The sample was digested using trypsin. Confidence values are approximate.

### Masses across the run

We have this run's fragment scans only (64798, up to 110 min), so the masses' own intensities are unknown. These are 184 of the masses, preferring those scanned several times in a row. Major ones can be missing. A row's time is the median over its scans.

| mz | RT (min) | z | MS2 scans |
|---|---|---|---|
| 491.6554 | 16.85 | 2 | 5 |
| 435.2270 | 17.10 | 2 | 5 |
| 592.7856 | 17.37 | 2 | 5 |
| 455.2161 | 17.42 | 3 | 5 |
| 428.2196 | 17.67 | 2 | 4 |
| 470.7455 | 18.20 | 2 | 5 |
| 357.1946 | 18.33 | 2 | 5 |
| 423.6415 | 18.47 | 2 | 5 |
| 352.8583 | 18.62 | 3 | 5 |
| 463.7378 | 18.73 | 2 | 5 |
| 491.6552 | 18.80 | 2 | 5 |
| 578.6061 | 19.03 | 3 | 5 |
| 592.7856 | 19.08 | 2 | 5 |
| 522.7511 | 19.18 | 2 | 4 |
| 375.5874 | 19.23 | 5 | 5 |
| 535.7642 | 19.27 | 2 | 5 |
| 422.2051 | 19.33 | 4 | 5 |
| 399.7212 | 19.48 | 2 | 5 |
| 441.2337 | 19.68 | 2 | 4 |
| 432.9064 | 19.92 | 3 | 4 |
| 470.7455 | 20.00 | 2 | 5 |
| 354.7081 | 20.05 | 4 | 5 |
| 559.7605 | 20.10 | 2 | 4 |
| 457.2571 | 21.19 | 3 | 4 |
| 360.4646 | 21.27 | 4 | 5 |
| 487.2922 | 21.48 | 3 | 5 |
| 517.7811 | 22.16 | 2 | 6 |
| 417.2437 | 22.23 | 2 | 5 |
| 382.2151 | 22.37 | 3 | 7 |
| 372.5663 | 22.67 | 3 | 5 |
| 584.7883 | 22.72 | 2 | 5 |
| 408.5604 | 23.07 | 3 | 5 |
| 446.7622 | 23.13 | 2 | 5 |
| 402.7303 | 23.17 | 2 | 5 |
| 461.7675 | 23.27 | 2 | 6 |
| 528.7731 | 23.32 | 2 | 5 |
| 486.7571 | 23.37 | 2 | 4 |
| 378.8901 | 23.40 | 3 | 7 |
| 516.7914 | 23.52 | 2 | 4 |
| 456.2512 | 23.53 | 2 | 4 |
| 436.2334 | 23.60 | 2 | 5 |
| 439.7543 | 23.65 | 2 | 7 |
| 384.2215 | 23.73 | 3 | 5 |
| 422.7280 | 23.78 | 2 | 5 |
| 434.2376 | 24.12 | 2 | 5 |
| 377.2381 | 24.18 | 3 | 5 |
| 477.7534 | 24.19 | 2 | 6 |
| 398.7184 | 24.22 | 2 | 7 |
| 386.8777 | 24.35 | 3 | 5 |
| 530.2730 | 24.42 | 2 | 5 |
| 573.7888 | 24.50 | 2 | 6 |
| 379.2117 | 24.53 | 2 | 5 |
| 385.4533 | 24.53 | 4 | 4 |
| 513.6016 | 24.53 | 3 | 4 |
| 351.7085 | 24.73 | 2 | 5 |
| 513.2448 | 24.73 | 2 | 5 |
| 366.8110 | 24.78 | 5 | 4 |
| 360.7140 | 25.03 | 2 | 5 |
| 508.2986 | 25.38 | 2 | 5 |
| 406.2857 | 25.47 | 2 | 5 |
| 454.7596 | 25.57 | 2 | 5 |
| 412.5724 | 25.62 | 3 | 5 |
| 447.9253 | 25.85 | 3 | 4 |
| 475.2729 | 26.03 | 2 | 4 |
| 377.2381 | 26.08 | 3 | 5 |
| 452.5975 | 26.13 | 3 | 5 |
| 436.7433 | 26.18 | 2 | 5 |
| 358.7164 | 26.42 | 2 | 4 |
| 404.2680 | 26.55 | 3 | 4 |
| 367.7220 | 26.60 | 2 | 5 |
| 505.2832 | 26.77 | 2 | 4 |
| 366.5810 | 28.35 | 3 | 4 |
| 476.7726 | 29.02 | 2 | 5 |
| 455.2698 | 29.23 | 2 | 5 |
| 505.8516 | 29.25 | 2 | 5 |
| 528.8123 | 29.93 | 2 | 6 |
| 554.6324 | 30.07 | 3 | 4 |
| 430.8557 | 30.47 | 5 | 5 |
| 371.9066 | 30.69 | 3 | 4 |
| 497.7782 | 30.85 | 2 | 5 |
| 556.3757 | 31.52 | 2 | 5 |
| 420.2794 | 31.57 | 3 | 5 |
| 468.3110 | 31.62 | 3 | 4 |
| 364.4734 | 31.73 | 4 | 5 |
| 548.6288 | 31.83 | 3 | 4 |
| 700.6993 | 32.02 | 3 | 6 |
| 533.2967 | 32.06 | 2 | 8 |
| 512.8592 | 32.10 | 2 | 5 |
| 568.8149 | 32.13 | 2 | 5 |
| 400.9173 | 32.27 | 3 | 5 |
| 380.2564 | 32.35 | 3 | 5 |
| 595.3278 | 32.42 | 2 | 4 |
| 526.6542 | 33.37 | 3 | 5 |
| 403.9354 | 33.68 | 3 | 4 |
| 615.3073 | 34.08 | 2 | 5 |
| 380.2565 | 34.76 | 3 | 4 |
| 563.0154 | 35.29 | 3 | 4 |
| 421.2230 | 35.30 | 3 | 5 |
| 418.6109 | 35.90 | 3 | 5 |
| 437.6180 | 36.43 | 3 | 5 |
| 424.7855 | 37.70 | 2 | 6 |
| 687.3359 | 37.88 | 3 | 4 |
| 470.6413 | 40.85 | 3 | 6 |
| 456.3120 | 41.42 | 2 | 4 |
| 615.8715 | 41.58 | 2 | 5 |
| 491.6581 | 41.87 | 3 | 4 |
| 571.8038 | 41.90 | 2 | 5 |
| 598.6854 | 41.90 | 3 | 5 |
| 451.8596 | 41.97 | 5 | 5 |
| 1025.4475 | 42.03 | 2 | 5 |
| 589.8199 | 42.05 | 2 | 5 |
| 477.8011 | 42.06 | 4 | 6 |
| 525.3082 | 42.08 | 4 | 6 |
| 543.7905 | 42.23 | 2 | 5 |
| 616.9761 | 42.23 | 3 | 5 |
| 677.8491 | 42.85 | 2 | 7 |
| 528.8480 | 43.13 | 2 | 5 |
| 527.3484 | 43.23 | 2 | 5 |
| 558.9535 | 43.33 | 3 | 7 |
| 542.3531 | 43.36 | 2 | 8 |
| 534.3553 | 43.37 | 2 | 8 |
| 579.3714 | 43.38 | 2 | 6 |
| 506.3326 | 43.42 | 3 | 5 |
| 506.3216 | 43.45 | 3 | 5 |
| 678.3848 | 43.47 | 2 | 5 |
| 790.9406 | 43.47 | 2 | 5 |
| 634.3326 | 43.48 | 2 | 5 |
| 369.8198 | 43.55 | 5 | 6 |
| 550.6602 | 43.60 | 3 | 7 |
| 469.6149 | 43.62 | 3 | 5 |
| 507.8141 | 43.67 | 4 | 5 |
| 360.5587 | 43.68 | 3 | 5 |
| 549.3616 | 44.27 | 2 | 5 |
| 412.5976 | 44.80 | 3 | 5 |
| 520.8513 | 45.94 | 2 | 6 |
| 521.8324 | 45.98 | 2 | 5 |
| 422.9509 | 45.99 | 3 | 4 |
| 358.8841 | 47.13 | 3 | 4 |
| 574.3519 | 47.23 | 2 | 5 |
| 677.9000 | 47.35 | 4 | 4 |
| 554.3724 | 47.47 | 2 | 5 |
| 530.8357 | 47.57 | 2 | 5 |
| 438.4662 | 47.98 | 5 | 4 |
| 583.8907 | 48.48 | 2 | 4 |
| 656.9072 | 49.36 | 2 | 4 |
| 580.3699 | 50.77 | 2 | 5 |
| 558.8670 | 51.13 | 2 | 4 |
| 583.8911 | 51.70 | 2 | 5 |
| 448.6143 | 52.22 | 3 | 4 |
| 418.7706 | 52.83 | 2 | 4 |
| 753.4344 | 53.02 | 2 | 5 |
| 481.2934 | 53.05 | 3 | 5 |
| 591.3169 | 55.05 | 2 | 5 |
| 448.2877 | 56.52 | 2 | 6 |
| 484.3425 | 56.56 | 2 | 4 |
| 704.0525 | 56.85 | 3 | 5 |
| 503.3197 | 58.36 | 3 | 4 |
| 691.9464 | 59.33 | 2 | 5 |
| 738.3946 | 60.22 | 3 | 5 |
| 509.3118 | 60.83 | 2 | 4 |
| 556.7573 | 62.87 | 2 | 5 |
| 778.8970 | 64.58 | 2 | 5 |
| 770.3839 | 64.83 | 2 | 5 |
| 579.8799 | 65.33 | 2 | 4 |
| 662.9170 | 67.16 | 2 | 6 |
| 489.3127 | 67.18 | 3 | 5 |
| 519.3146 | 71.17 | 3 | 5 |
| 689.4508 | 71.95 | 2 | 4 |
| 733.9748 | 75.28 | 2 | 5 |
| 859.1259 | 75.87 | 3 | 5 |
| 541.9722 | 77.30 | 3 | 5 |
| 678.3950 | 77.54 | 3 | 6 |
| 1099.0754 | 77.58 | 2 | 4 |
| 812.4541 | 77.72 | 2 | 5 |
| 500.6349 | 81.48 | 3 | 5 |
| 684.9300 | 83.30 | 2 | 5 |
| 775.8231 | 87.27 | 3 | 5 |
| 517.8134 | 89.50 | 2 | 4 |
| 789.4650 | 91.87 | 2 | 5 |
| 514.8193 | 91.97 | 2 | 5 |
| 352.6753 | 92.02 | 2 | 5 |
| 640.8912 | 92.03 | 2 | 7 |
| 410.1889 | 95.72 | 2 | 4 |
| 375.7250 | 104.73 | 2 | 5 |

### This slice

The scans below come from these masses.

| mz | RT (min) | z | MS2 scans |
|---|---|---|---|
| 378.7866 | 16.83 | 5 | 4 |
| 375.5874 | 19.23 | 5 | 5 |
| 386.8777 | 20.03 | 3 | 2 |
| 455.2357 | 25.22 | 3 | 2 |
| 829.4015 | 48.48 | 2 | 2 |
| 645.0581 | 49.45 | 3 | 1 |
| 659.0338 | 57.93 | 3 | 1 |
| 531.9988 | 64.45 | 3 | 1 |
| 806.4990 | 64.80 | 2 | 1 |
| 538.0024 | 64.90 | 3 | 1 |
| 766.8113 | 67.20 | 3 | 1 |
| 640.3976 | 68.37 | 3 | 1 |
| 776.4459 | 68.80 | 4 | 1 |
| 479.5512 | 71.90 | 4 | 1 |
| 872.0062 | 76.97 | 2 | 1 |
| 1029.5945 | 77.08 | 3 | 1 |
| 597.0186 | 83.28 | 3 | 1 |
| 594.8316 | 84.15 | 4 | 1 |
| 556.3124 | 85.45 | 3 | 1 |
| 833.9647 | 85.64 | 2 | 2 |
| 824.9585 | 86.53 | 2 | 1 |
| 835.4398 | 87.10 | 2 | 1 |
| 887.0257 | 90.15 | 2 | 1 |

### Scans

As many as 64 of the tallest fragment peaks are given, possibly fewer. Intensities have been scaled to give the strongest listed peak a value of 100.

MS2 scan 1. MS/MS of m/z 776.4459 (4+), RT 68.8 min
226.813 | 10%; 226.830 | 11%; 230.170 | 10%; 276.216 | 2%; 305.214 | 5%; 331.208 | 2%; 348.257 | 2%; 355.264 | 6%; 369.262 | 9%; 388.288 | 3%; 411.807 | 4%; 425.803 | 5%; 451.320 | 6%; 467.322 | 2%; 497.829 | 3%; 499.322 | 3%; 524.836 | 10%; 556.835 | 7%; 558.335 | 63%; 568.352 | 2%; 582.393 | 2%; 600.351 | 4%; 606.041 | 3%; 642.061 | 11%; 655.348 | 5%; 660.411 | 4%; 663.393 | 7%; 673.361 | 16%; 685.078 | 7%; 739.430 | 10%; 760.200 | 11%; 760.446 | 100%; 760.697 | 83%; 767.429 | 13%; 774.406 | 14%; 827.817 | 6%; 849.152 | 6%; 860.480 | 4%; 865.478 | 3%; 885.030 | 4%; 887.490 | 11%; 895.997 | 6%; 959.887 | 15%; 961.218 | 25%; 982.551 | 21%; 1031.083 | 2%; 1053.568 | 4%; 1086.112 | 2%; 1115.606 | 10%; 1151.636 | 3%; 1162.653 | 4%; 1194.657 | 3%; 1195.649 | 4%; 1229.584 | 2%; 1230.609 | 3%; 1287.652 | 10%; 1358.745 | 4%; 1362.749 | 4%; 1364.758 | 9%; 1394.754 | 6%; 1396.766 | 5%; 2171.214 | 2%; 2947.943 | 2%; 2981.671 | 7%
Best hit: [TMTpro]-K[TMTpro]LM[Oxidation]DSIAK[TMTpro]GDEVLTN[Deamidated]GGLVGR, probability 99%
Annotation: 305.214 (cleaved tag); 331.208 (y3); 369.262 (b1++); 425.803 (b2++); 499.322 (b3++); 556.835 (b4++); 558.335 (y6); 600.351 (b5++); 606.041 (b8+++); 663.393 (b10+++); 673.361 (y7); 739.430 (b12+++); 760.446 (precursor-CH4SO++++); 760.697 (precursor-CH4SO++++ isotope); 774.406 (y8); 849.152 (b15+++); 860.480 (y14++); 887.490 (y9); 895.997 (y15++); 1053.568 (y18++); 1115.606 (y11); 1287.652 (y13)

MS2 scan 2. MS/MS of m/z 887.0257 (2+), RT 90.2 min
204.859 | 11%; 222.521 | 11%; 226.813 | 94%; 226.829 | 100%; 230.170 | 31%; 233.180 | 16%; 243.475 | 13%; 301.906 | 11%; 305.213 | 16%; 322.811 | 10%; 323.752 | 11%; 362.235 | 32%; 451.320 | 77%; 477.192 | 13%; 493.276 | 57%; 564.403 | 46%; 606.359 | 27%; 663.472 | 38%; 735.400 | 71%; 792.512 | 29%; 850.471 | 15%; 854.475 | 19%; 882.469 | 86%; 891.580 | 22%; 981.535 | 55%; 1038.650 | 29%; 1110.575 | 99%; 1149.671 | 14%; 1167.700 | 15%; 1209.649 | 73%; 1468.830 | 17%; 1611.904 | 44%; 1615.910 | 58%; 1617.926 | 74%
Best hit: [TMTpro]-GMIEFVEVLK[TMTpro], probability 99%
Annotation: 305.213 (cleaved tag); 362.235 (b1); 451.320 (y1); 493.276 (b2); 564.403 (y2); 606.359 (b3); 663.472 (y3); 735.400 (b4); 792.512 (y4); 854.475 (a5); 882.469 (b5); 891.580 (y5); 981.535 (b6); 1038.650 (y6); 1110.575 (b7); 1149.671 (y7-H2O); 1167.700 (y7); 1209.649 (b8)

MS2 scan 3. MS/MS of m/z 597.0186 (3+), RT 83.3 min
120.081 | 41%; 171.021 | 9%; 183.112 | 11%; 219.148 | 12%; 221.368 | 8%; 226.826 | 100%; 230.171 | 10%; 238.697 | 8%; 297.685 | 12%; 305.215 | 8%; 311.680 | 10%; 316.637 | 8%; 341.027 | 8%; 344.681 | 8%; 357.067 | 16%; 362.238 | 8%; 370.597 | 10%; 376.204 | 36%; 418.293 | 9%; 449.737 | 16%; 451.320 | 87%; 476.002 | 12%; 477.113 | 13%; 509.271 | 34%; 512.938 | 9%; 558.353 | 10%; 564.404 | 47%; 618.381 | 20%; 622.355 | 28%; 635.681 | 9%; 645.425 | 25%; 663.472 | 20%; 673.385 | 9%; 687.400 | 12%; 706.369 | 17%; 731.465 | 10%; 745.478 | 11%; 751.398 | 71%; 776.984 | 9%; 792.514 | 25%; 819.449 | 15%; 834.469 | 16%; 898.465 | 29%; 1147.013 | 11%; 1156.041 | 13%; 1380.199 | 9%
Relative to scan 2, this peptide measures about 16.00 Da heavier. Shared peaks include scan 2's b1, y1, y2, y3 and y4. Moved by the same mass: scan 2's b2 to 509.271, b3 to 622.355, b4 to 751.398, b5 to 898.465.
Best hit: [TMTpro]-GM[Oxidation]IEFVEVLK[TMTpro], probability 99%
Annotation: 120.081 (F immonium); 305.215 (cleaved tag); 362.238 (b1); 451.320 (y1); 509.271 (b2); 558.353 (b3-CH4SO); 564.404 (y2); 622.355 (b3); 663.472 (y3); 687.400 (b4-CH4SO); 751.398 (b4); 792.514 (y4); 834.469 (b5-CH4SO); 898.465 (b5)

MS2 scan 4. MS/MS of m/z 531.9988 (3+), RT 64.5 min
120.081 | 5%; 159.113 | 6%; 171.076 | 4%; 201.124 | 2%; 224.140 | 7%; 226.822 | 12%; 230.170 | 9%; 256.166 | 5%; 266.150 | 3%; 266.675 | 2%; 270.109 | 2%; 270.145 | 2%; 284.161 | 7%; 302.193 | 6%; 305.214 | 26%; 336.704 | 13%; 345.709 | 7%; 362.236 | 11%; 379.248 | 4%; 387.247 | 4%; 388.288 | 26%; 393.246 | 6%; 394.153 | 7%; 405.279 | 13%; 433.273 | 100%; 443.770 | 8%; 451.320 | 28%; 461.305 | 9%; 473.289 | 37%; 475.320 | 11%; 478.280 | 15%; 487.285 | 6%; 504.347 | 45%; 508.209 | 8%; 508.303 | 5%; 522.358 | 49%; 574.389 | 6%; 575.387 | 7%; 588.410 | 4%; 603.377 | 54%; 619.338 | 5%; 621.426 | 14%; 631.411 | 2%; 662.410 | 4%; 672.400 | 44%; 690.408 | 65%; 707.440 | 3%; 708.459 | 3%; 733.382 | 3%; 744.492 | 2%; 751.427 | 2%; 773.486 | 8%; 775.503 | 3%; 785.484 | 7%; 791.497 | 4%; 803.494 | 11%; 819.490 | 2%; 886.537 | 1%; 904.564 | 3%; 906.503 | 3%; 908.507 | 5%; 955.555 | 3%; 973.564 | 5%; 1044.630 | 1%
Best hit: [TMTpro]-GAVASLT[Dehydrated]SVAK[TMTpro], probability 90%
Annotation: 171.076 (int T[Dehydrated]S); 201.124 (int SL); 266.150 (int SLT[Dehydrated]-H2O); 270.145 (int T[Dehydrated]SV); 284.161 (int SLT[Dehydrated]); 305.214 (cleaved tag); 362.236 (b1); 387.247 (y5-H2O++); 405.279 (a2); 433.273 (b2); 451.320 (y1); 504.347 (a3); 522.358 (y2); 575.387 (a4); 603.377 (b4); 621.426 (y3); 672.400 (b5-H2O); 690.408 (b5); 708.459 (y4); 773.486 (y5-H2O); 775.503 (a6); 785.484 (b6-H2O); 791.497 (y5); 803.494 (b6); 886.537 (b7); 955.555 (b8-H2O); 973.564 (b8); 1044.630 (y8-H2O)

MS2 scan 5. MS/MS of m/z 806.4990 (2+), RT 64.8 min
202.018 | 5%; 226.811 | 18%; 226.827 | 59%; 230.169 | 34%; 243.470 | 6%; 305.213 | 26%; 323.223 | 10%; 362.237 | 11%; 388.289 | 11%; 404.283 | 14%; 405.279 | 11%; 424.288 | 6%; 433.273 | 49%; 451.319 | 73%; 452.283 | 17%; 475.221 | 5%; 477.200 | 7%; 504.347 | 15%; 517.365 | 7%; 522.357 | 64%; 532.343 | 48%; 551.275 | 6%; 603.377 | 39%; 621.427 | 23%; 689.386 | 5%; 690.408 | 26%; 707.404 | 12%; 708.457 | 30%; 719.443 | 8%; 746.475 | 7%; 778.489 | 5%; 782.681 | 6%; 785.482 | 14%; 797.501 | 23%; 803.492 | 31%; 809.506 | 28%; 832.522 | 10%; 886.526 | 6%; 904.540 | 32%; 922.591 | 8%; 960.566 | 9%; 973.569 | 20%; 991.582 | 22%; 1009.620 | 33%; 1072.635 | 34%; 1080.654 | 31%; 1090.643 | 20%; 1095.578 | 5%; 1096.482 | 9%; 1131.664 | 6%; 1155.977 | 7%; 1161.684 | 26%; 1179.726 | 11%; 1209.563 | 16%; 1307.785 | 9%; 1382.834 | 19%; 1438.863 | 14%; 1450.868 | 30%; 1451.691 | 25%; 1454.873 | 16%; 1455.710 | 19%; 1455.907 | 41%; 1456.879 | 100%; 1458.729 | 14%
Relative to scan 4, the neutral mass is about 18.01 Da heavier. Shared peaks include scan 4's b2, b4, b5, b6, y1, y2, y3 and y4. Moved by the same mass: scan 4's b7 to 904.540, b8 to 991.582, y5 to 809.506.
Best hit: [TMTpro]-GAVASLTSVAK[TMTpro], probability 99%
Annotation: 305.213 (cleaved tag); 362.237 (b1); 405.279 (a2); 433.273 (b2); 451.319 (y1); 504.347 (a3); 522.357 (y2); 532.343 (b3); 603.377 (b4); 621.427 (y3); 690.408 (b5); 708.457 (y4); 785.482 (b6-H2O); 797.501 (precursor-H2O++); 803.492 (b6); 809.506 (y5); 886.526 (b7-H2O); 904.540 (b7); 922.591 (y6); 973.569 (b8-H2O); 991.582 (b8); 1009.620 (y7); 1072.635 (b9-H2O); 1080.654 (y8); 1090.643 (b9); 1161.684 (b10); 1179.726 (y9)

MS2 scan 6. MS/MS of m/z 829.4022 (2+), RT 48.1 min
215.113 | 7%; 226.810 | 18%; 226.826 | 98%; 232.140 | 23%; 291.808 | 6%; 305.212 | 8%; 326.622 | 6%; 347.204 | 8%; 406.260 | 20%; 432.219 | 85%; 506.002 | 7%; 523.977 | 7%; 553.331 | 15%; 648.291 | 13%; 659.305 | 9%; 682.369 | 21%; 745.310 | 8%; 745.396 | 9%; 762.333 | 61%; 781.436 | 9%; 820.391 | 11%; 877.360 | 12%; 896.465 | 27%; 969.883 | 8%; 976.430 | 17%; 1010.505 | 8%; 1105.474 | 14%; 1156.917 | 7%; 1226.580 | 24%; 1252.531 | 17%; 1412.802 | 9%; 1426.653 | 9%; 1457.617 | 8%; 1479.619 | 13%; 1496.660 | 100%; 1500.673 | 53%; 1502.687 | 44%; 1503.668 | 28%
Best hit: [TMTpro]-TFEVN[Deamidated]NTDAEGR, probability 99%
Annotation: 215.113 (y2-NH3); 232.140 (y2); 305.212 (cleaved tag); 406.260 (b1); 432.219 (y4); 553.331 (b2); 648.291 (y6); 682.369 (b3); 745.310 (y7-NH3); 762.333 (y7); 781.436 (b4); 820.391 (precursor-H2O++); 877.360 (y8); 896.465 (b5); 976.430 (y9); 1010.505 (b6); 1105.474 (y10); 1226.580 (b8); 1252.531 (y11); 1426.653 (b10)

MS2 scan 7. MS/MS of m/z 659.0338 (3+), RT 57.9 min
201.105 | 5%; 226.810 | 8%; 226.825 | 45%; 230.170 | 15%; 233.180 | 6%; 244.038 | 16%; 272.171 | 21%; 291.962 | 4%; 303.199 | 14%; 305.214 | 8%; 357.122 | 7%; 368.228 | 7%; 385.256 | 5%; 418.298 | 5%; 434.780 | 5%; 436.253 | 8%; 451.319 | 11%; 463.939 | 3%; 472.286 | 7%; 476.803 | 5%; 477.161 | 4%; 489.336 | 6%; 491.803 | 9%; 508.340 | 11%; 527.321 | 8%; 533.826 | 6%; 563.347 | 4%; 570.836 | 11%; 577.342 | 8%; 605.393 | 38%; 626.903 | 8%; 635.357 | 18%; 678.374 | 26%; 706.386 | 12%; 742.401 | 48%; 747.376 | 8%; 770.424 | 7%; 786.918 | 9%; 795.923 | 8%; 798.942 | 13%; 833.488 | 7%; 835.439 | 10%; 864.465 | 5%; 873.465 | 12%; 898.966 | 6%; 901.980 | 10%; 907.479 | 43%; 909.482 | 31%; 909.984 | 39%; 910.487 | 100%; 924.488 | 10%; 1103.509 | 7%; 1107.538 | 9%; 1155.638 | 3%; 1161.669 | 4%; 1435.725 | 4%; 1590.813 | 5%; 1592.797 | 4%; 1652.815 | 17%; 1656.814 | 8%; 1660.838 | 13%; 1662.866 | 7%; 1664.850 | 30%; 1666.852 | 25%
Best hit: [TMTpro]-MK[TMTpro]NASEFSSPLR, probability 99%
Annotation: 305.214 (cleaved tag); 368.228 (y3-NH3); 385.256 (y3); 434.780 (b2++); 436.253 (b1); 472.286 (y4); 491.803 (b3++); 527.321 (b4++); 570.836 (b5++); 635.357 (b6++); 706.386 (y6); 770.424 (y11++); 786.918 (b9-H2O++); 795.923 (b9++); 1107.538 (y10)

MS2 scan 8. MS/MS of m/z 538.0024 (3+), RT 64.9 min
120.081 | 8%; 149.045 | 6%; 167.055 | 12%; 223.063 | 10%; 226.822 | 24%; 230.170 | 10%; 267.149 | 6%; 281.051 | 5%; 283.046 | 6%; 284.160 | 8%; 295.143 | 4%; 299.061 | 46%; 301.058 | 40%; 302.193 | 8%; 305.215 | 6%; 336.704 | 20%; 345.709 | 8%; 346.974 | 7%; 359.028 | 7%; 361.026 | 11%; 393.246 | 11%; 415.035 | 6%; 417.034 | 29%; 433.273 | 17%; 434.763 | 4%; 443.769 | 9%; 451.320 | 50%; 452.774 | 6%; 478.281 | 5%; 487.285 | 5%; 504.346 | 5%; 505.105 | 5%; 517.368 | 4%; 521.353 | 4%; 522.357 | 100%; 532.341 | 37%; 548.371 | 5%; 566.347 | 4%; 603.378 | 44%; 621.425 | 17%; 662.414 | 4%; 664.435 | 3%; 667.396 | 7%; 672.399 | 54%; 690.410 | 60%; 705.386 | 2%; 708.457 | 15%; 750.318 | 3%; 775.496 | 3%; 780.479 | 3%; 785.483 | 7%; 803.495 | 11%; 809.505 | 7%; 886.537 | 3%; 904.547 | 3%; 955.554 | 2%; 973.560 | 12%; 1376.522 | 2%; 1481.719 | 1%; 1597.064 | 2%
The same neutral mass as scan 5, in a different charge state and at about the same time. The peaks in common include that scan's b5, b6, b7, y1, y2, y3, y4 and y5.
Best hit: [TMTpro]-GAVASLTSVAK[TMTpro], probability 99%
Annotation: 305.215 (cleaved tag); 433.273 (b2); 451.320 (y1); 504.346 (a3); 522.357 (y2); 532.341 (b3); 603.378 (b4); 621.425 (y3); 662.414 (a5); 672.399 (b5-H2O); 690.410 (b5); 708.457 (y4); 775.496 (a6); 785.483 (b6-H2O); 803.495 (b6); 809.505 (y5); 886.537 (b7-H2O); 904.547 (b7); 973.560 (b8-H2O)

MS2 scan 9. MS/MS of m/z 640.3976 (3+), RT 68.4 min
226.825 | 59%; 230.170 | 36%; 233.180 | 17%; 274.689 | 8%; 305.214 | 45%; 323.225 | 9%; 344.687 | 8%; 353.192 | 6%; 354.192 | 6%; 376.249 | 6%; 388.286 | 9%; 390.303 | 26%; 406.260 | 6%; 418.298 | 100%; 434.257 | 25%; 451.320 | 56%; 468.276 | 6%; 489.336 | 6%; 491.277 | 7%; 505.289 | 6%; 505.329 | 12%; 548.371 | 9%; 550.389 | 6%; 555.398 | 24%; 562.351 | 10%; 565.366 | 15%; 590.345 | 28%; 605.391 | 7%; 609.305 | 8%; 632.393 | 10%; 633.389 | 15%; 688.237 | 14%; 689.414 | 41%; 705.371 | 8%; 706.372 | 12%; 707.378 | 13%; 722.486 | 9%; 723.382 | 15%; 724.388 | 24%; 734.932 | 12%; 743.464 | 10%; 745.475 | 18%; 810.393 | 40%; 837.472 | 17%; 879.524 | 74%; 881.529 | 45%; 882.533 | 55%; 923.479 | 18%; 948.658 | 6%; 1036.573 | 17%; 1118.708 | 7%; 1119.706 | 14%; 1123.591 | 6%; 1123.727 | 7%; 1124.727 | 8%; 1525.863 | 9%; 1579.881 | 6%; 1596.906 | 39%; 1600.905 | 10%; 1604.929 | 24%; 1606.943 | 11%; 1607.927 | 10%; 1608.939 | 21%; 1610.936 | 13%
Best hit: [TMTpro]-EAW[Trp->Kynurenin]DIIK[TMTpro]K[TMTpro], probability 85%
Annotation: 305.214 (cleaved tag); 406.260 (a1); 434.257 (b1); 451.320 (y1); 505.289 (b2); 555.398 (y4++); 734.932 (b7++); 743.464 (y7++); 810.393 (b4); 923.479 (b5); 1036.573 (b6)

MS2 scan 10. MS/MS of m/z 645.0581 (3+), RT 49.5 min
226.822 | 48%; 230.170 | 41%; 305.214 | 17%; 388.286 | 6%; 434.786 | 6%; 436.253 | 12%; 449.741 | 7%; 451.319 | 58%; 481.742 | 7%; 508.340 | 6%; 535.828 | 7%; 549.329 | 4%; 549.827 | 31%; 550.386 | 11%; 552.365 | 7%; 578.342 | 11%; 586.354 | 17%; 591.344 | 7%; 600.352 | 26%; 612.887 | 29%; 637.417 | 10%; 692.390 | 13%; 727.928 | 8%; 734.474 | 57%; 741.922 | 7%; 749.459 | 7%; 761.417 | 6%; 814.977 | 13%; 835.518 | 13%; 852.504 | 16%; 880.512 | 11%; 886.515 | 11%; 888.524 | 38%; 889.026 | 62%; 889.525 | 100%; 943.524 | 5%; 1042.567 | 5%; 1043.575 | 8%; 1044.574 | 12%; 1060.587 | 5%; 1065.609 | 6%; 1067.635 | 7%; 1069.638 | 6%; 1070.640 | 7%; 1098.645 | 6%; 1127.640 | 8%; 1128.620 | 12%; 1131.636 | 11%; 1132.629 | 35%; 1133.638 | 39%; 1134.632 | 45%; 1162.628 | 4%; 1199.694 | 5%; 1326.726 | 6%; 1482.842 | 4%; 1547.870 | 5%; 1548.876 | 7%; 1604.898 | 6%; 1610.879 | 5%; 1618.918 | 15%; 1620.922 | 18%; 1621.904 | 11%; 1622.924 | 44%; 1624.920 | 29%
Best hit: [TMTpro]-MK[TMTpro]TETPSVK[TMTpro], probability 99%
Annotation: 305.214 (cleaved tag); 436.253 (b1); 451.319 (y1); 549.827 (b4++); 550.386 (y2); 591.344 (b5-H2O++); 600.352 (b5++); 637.417 (y3); 692.390 (b7++); 734.474 (y4); 741.922 (b8++); 749.459 (y8++); 835.518 (y5); 1065.609 (y7); 1098.645 (b4); 1199.694 (b5); 1482.842 (b8)

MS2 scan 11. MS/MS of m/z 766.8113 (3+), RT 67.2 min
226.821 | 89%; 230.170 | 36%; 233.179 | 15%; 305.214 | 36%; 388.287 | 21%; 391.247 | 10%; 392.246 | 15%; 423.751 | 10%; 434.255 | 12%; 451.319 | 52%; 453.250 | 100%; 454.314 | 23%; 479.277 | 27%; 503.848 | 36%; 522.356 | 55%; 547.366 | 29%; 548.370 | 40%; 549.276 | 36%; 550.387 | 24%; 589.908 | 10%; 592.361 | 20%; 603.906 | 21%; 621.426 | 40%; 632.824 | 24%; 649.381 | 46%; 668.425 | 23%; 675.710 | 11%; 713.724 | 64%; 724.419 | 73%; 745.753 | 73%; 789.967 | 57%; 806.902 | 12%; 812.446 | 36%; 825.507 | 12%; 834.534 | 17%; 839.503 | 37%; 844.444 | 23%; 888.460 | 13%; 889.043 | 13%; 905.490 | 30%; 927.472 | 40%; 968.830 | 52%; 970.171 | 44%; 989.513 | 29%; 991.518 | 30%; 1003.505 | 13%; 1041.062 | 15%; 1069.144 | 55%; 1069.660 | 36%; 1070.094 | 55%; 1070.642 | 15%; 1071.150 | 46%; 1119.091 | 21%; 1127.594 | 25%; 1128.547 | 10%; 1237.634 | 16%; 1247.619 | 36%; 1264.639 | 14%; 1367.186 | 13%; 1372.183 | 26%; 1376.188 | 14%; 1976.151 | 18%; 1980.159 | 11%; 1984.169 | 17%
Best hit: [TMTpro]-GK[TMTpro]LVSIEEGGVVAK[TMTpro], probability 99%
Annotation: 305.214 (cleaved tag); 451.319 (y1); 454.314 (b3++); 503.848 (b4++); 522.356 (y2); 547.366 (b5++); 603.906 (b6++); 621.426 (y3); 668.425 (b7++); 789.967 (b10++); 834.534 (y6); 839.503 (b11++); 889.043 (b12++)

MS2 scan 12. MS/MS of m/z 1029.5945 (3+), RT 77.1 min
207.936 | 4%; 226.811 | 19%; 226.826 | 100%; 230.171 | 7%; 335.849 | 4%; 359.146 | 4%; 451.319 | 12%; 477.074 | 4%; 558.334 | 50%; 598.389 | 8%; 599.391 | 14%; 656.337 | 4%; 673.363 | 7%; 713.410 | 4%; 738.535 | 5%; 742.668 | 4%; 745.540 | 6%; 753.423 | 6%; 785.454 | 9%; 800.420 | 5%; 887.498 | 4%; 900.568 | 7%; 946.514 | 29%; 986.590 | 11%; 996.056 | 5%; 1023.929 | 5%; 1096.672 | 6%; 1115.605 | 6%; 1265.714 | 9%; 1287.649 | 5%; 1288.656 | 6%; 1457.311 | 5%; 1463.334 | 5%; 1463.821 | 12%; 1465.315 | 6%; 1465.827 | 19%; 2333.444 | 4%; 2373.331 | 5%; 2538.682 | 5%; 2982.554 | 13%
Relative to scan 1, the neutral mass is about 15.99 Da lighter. Shared peaks include scan 1's y6, y7, y9, y11 and y13.
Best hit: [TMTpro]-K[TMTpro]LMDSIAK[TMTpro]GDEVLTN[Deamidated]GGLVGR, probability 90%
Annotation: 558.334 (y6); 656.337 (y7-NH3); 673.363 (y7); 887.498 (y9); 900.568 (b8++); 986.590 (b10++); 996.056 (y17++); 1023.929 (precursor-NH3+++); 1096.672 (b4); 1115.605 (y11); 1287.649 (y13); 1288.656 (y13 isotope)

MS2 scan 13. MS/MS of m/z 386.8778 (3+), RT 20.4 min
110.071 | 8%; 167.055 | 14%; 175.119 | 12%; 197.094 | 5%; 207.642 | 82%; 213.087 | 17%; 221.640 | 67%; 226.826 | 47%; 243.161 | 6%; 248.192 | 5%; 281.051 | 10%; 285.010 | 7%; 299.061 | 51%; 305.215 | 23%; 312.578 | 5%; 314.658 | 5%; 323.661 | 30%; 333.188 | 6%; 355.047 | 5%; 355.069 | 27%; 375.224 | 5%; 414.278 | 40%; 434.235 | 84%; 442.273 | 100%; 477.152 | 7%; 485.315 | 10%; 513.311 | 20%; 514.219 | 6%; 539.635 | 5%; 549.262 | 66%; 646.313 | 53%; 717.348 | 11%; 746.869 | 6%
Best hit: [TMTpro]-HAPN[Deamidated]TGTR, probability 99%
Annotation: 110.071 (H immonium); 175.119 (y1); 213.087 (int PN[Deamidated]); 221.640 (b1++); 305.215 (cleaved tag); 314.658 (y6-H2O++); 323.661 (y6++); 333.188 (y3); 414.278 (a1); 434.235 (y4); 442.273 (b1); 485.315 (a2); 513.311 (b2); 549.262 (y5); 646.313 (y6); 717.348 (y7)

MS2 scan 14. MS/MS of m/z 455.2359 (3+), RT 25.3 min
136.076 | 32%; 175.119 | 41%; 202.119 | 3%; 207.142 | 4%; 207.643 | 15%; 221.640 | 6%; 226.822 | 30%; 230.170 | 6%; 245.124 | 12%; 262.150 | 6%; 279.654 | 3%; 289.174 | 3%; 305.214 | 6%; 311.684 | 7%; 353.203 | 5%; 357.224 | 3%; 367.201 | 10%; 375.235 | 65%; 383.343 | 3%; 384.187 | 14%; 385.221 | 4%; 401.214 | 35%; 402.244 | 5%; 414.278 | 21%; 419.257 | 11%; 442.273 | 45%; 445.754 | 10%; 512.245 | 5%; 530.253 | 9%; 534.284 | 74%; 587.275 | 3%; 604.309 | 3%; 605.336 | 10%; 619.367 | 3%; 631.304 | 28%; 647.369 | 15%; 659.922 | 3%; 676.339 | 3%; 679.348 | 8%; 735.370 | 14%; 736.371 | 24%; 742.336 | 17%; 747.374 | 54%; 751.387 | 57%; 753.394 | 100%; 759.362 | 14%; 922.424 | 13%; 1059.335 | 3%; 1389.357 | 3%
Best hit: [TMTpro]-HYQTEPER, probability 99%
Annotation: 136.076 (Y immonium); 175.119 (y1); 221.640 (b1++); 305.214 (cleaved tag); 367.201 (b3++); 384.187 (y3-NH3); 401.214 (y3); 414.278 (a1); 442.273 (b1); 512.245 (y4-H2O); 530.253 (y4); 605.336 (b2); 631.304 (y5); 742.336 (y6-NH3); 759.362 (y6); 922.424 (y7)

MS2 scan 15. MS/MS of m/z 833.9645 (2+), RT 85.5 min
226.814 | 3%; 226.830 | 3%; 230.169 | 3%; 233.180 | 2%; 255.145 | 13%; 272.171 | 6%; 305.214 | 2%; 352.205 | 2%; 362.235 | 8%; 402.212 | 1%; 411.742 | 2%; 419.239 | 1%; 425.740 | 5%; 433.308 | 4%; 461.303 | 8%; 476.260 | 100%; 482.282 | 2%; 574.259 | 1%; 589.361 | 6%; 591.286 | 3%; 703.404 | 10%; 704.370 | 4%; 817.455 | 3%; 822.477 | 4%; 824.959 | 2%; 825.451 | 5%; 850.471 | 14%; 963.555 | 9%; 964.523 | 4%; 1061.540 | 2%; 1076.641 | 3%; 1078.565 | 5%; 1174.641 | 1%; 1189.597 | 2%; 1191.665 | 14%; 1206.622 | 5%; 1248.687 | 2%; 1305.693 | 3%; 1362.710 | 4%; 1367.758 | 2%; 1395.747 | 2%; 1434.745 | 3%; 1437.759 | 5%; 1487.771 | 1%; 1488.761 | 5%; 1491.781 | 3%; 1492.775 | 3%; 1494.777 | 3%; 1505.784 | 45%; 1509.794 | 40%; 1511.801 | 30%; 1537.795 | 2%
Best hit: [TMTpro]-GVQNFILDGFPR, probability 99%
Annotation: 255.145 (y2-NH3); 272.171 (y2); 305.214 (cleaved tag); 362.235 (b1); 402.212 (y3-NH3); 419.239 (y3); 433.308 (a2); 461.303 (b2); 476.260 (y4); 574.259 (y5-NH3); 589.361 (b3); 591.286 (y5); 703.404 (b4); 704.370 (y6); 817.455 (y7); 822.477 (a5); 824.959 (precursor-H2O++); 825.451 (precursor-NH3++); 850.471 (b5); 963.555 (b6); 964.523 (y8); 1061.540 (y9-NH3); 1076.641 (b7); 1078.565 (y9); 1174.641 (b8-NH3); 1189.597 (y10-NH3); 1191.665 (b8); 1206.622 (y10); 1248.687 (b9); 1305.693 (y11); 1367.758 (a10); 1395.747 (b10)

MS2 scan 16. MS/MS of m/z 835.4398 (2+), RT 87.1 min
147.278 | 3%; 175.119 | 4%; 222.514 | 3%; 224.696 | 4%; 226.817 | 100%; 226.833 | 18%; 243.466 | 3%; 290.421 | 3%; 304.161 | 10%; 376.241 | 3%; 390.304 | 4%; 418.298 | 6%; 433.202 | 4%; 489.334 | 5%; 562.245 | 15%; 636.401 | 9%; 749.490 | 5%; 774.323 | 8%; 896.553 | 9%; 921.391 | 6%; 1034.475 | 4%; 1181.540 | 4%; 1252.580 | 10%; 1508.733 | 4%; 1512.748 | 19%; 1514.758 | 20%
Best hit: [TMTpro]-LAFLFPDEEER, probability 99%
Annotation: 175.119 (y1); 304.161 (y2); 390.304 (a1); 418.298 (b1); 433.202 (y3); 489.334 (b2); 562.245 (y4); 636.401 (b3); 749.490 (b4); 774.323 (y6); 896.553 (b5); 921.391 (y7); 1034.475 (y8); 1181.540 (y9); 1252.580 (y10)

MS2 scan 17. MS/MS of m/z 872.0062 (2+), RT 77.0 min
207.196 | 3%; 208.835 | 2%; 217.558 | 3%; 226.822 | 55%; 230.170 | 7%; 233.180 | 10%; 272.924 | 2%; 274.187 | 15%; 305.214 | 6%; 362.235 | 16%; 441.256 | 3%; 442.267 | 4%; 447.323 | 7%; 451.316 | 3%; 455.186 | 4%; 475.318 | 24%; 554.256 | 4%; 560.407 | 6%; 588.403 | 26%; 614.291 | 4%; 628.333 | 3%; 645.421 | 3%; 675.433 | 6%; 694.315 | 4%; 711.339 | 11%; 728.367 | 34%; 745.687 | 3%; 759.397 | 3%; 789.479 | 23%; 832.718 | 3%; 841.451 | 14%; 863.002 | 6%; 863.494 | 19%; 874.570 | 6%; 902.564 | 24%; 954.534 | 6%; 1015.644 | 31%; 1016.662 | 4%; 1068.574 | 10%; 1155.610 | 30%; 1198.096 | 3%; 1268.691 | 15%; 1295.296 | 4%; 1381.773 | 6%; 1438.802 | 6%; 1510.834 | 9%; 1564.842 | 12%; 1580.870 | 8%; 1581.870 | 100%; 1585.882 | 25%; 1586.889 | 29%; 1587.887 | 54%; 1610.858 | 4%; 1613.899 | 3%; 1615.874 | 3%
Best hit: [TMTpro]-GLISNILPNNEVR, probability 50%; or [TMTpro]-GLISNIIPNNEVR, probability 50%
The sequence fits with Ile and with Leu.
Annotation (first sequence): 274.187 (y2); 305.214 (cleaved tag); 362.235 (b1); 447.323 (a2); 455.186 (int PNNE); 475.318 (b2); 554.256 (int PNNEV); 560.407 (a3); 588.403 (b3); 614.291 (y5-NH3); 675.433 (b4); 711.339 (y6-NH3); 728.367 (y6); 789.479 (b5); 841.451 (y7); 863.002 (precursor-H2O++); 863.494 (precursor-NH3++); 874.570 (a6); 902.564 (b6); 954.534 (y8); 1015.644 (b7); 1068.574 (y9); 1155.610 (y10); 1268.691 (y11); 1381.773 (y12)

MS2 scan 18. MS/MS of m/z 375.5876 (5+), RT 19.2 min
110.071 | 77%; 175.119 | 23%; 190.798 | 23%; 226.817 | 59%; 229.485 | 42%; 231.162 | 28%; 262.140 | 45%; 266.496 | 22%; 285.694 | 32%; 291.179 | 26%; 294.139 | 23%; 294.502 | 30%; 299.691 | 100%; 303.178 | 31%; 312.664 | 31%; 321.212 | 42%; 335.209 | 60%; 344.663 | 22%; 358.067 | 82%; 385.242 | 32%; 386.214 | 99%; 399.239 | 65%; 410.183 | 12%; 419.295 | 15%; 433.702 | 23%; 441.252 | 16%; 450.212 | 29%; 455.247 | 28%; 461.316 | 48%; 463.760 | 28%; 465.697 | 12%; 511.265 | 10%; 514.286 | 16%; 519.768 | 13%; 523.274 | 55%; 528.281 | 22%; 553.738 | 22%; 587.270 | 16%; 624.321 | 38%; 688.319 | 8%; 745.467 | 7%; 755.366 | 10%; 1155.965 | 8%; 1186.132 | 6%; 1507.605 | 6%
Best hit: [TMTpro]-RHAQEEMTHM[Oxidation]QR, probability 99%
Annotation: 110.071 (H immonium); 175.119 (y1); 231.162 (b1++); 262.140 (y4-CH4SO++); 266.496 (b4+++); 291.179 (b2-NH3++); 294.139 (y4++); 299.691 (b2++); 303.178 (y2); 312.664 (y5-CH4SO++); 335.209 (b3++); 344.663 (y5++); 386.214 (y3-CH4SO); 399.239 (b4++); 410.183 (y6++); 450.212 (y3); 455.247 (b5-NH3++); 461.316 (b1); 463.760 (b5++); 465.697 (y7-H2O++); 519.768 (b6-NH3++); 523.274 (y4-CH4SO); 528.281 (b6++); 587.270 (y4); 624.321 (y5-CH4SO); 688.319 (y5); 755.366 (y6-CH4SO)

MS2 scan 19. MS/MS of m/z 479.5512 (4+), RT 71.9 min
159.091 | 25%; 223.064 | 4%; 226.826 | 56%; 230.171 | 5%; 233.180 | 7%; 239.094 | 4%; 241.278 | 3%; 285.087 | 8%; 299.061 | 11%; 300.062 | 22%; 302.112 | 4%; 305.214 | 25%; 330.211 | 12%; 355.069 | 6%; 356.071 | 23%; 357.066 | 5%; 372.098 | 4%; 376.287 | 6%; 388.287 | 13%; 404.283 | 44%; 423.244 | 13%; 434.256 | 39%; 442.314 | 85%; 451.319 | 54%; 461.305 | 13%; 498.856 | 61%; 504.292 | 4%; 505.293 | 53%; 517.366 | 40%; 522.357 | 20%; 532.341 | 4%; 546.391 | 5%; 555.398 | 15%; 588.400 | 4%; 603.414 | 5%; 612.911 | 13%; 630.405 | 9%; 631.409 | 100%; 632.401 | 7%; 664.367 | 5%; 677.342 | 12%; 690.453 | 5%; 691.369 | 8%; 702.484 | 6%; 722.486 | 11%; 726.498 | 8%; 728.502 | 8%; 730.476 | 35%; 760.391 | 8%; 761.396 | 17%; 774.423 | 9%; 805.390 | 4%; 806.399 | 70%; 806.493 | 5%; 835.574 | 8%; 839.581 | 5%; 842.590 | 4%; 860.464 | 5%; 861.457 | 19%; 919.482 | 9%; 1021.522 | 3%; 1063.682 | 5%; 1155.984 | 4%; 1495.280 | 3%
Against scan 9, the neutral mass is about 4.00 Da lighter. Shared peaks include that scan's b1, b2, y1 and y4++. Moved by the same mass: that scan's b4 to 806.399, b5 to 919.482.
Best hit: [TMTpro]-EAWDIIK[TMTpro]K[TMTpro], probability 99%
Annotation: 159.091 (W immonium); 305.214 (cleaved tag); 434.256 (b1); 442.314 (y2++); 451.319 (y1); 498.856 (y3++); 505.293 (b2); 555.398 (y4++); 612.911 (y5++); 691.369 (b3); 806.399 (b4); 919.482 (b5)

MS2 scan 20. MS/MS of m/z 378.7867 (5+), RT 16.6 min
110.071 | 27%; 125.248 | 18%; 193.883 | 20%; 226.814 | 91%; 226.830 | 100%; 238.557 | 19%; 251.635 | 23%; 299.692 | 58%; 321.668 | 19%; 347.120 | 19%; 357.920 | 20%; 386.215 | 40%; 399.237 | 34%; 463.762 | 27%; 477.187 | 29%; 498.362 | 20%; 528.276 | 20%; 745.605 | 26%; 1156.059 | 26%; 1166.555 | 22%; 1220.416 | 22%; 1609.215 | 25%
Relative to scan 18, this peptide measures about 16.00 Da heavier. The peaks in common include scan 18's b2++, b4++, b5++ and b6++.
Best hit: [TMTpro]-RHAQEEM[Oxidation]THM[Oxidation]QR, probability 90%
Annotation: 110.071 (H immonium); 299.692 (b2++); 386.215 (y3-CH4SO); 399.237 (b4++); 463.762 (b5++); 528.276 (b6++)

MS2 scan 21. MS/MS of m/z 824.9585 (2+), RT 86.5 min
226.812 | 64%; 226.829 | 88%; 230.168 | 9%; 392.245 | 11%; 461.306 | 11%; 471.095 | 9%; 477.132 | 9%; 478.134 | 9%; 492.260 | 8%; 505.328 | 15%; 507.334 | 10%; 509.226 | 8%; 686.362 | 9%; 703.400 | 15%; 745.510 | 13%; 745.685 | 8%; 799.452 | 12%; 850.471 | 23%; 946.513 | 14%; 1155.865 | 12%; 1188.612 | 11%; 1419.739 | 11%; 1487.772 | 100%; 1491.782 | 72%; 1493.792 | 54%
Best hit: [TMTpro]-GVQNFILD[Dehydrated]GFPR, probability 35%
Annotation: 461.306 (b2); 686.362 (y6); 703.400 (b4); 799.452 (y7); 850.471 (b5); 946.513 (y8); 1188.612 (y10)

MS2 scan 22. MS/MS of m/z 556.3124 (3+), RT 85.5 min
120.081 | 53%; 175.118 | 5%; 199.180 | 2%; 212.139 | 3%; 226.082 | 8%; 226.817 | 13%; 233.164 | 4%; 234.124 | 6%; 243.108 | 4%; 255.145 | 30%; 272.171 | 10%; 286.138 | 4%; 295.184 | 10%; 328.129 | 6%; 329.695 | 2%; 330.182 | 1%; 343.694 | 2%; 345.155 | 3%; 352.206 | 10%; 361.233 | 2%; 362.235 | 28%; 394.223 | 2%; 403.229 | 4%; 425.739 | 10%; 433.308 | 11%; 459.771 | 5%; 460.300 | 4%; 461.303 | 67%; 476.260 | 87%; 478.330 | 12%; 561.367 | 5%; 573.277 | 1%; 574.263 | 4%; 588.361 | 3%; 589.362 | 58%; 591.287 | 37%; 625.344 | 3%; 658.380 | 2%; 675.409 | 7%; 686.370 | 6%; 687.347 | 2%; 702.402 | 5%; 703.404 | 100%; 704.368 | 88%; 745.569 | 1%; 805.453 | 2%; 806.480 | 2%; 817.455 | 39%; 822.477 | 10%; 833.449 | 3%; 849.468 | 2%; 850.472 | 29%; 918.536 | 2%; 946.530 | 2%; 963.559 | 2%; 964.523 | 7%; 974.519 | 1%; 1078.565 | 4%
Same neutral mass as scan 15, at another charge and at about the same time. The peaks in common include scan 15's b6, y2, y4, y5, y6, y7, y8 and y9.
Best hit: [TMTpro]-GVQNFILDGFPR, probability 99%
Annotation: 120.081 (F immonium); 175.118 (y1); 243.108 (int QN); 255.145 (y2-NH3); 272.171 (y2); 286.138 (int LDG); 362.235 (b1); 433.308 (a2); 461.303 (b2); 476.260 (y4); 561.367 (a3); 573.277 (y5-H2O); 574.263 (y5-NH3); 589.362 (b3); 591.287 (y5); 675.409 (a4); 687.347 (y6-NH3); 703.404 (b4); 704.368 (y6); 817.455 (y7); 822.477 (a5); 833.449 (b5-NH3); 850.472 (b5); 946.530 (b6-NH3); 963.559 (b6); 964.523 (y8); 1078.565 (y9)

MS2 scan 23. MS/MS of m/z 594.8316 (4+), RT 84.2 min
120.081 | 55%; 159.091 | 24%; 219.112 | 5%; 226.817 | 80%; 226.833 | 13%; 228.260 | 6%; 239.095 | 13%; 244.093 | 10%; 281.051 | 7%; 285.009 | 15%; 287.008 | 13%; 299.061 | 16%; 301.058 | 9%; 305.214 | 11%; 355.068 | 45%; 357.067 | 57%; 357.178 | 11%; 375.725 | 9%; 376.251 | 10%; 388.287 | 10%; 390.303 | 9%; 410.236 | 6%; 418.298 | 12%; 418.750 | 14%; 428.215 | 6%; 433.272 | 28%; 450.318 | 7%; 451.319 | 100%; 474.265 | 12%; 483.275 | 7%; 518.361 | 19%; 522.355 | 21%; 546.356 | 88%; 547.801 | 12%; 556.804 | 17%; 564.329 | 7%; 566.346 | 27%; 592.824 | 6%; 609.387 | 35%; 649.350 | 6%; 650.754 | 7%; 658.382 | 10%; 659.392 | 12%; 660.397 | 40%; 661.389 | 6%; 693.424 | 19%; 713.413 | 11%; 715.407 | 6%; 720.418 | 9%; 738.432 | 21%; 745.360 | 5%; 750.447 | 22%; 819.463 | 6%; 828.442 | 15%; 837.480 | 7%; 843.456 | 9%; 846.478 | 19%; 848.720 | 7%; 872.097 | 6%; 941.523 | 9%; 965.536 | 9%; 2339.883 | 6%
Best hit: [TMTpro]-AGIFGSQFAIQDVESAK[TMTpro], probability 99%
Annotation: 120.081 (F immonium); 219.112 (int FA); 244.093 (int QD); 305.214 (cleaved tag); 357.178 (int IQD); 376.251 (b1); 428.215 (int AIQD); 433.272 (b2); 451.319 (y1); 518.361 (a3); 522.355 (y2); 546.356 (b3); 609.387 (y3); 693.424 (b4); 720.418 (y4-H2O); 738.432 (y4); 750.447 (b5); 819.463 (b6-H2O); 837.480 (b6); 965.536 (b7)

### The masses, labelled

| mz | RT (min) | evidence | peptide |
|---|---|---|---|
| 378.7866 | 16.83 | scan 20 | [TMTpro]-RHAQEEM[Oxidation]THM[Oxidation]QR |
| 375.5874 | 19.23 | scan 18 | [TMTpro]-RHAQEEMTHM[Oxidation]QR |
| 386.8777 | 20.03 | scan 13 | [TMTpro]-HAPN[Deamidated]TGTR |
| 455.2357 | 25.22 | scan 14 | [TMTpro]-HYQTEPER |
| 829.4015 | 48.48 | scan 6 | [TMTpro]-TFEVN[Deamidated]NTDAEGR |
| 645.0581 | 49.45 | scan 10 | [TMTpro]-MK[TMTpro]TETPSVK[TMTpro] |
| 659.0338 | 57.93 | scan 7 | [TMTpro]-MK[TMTpro]NASEFSSPLR |
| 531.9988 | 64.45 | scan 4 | [TMTpro]-GAVASLT[Dehydrated]SVAK[TMTpro] |
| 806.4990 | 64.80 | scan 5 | [TMTpro]-GAVASLTSVAK[TMTpro] |
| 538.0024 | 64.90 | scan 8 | [TMTpro]-GAVASLTSVAK[TMTpro] |
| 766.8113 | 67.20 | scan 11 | [TMTpro]-GK[TMTpro]LVSIEEGGVVAK[TMTpro] |
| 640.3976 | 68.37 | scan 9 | [TMTpro]-EAW[Trp->Kynurenin]DIIK[TMTpro]K[TMTpro] |
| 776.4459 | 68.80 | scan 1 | [TMTpro]-K[TMTpro]LM[Oxidation]DSIAK[TMTpro]GDEVLTN[Deamidated]GGLVGR |
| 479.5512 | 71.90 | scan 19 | [TMTpro]-EAWDIIK[TMTpro]K[TMTpro] |
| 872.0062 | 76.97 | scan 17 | [TMTpro]-GLISNILPNNEVR (I or L uncertain) |
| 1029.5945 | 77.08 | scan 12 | [TMTpro]-K[TMTpro]LMDSIAK[TMTpro]GDEVLTN[Deamidated]GGLVGR |
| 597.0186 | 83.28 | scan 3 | [TMTpro]-GM[Oxidation]IEFVEVLK[TMTpro] |
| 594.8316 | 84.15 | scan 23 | [TMTpro]-AGIFGSQFAIQDVESAK[TMTpro] |
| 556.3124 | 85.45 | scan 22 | [TMTpro]-GVQNFILDGFPR |
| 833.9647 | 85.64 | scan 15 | [TMTpro]-GVQNFILDGFPR |
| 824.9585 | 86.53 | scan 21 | [TMTpro]-GVQNFILD[Dehydrated]GFPR (only a guess) |
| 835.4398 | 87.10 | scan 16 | [TMTpro]-LAFLFPDEEER |
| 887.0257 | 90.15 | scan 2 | [TMTpro]-GMIEFVEVLK[TMTpro] |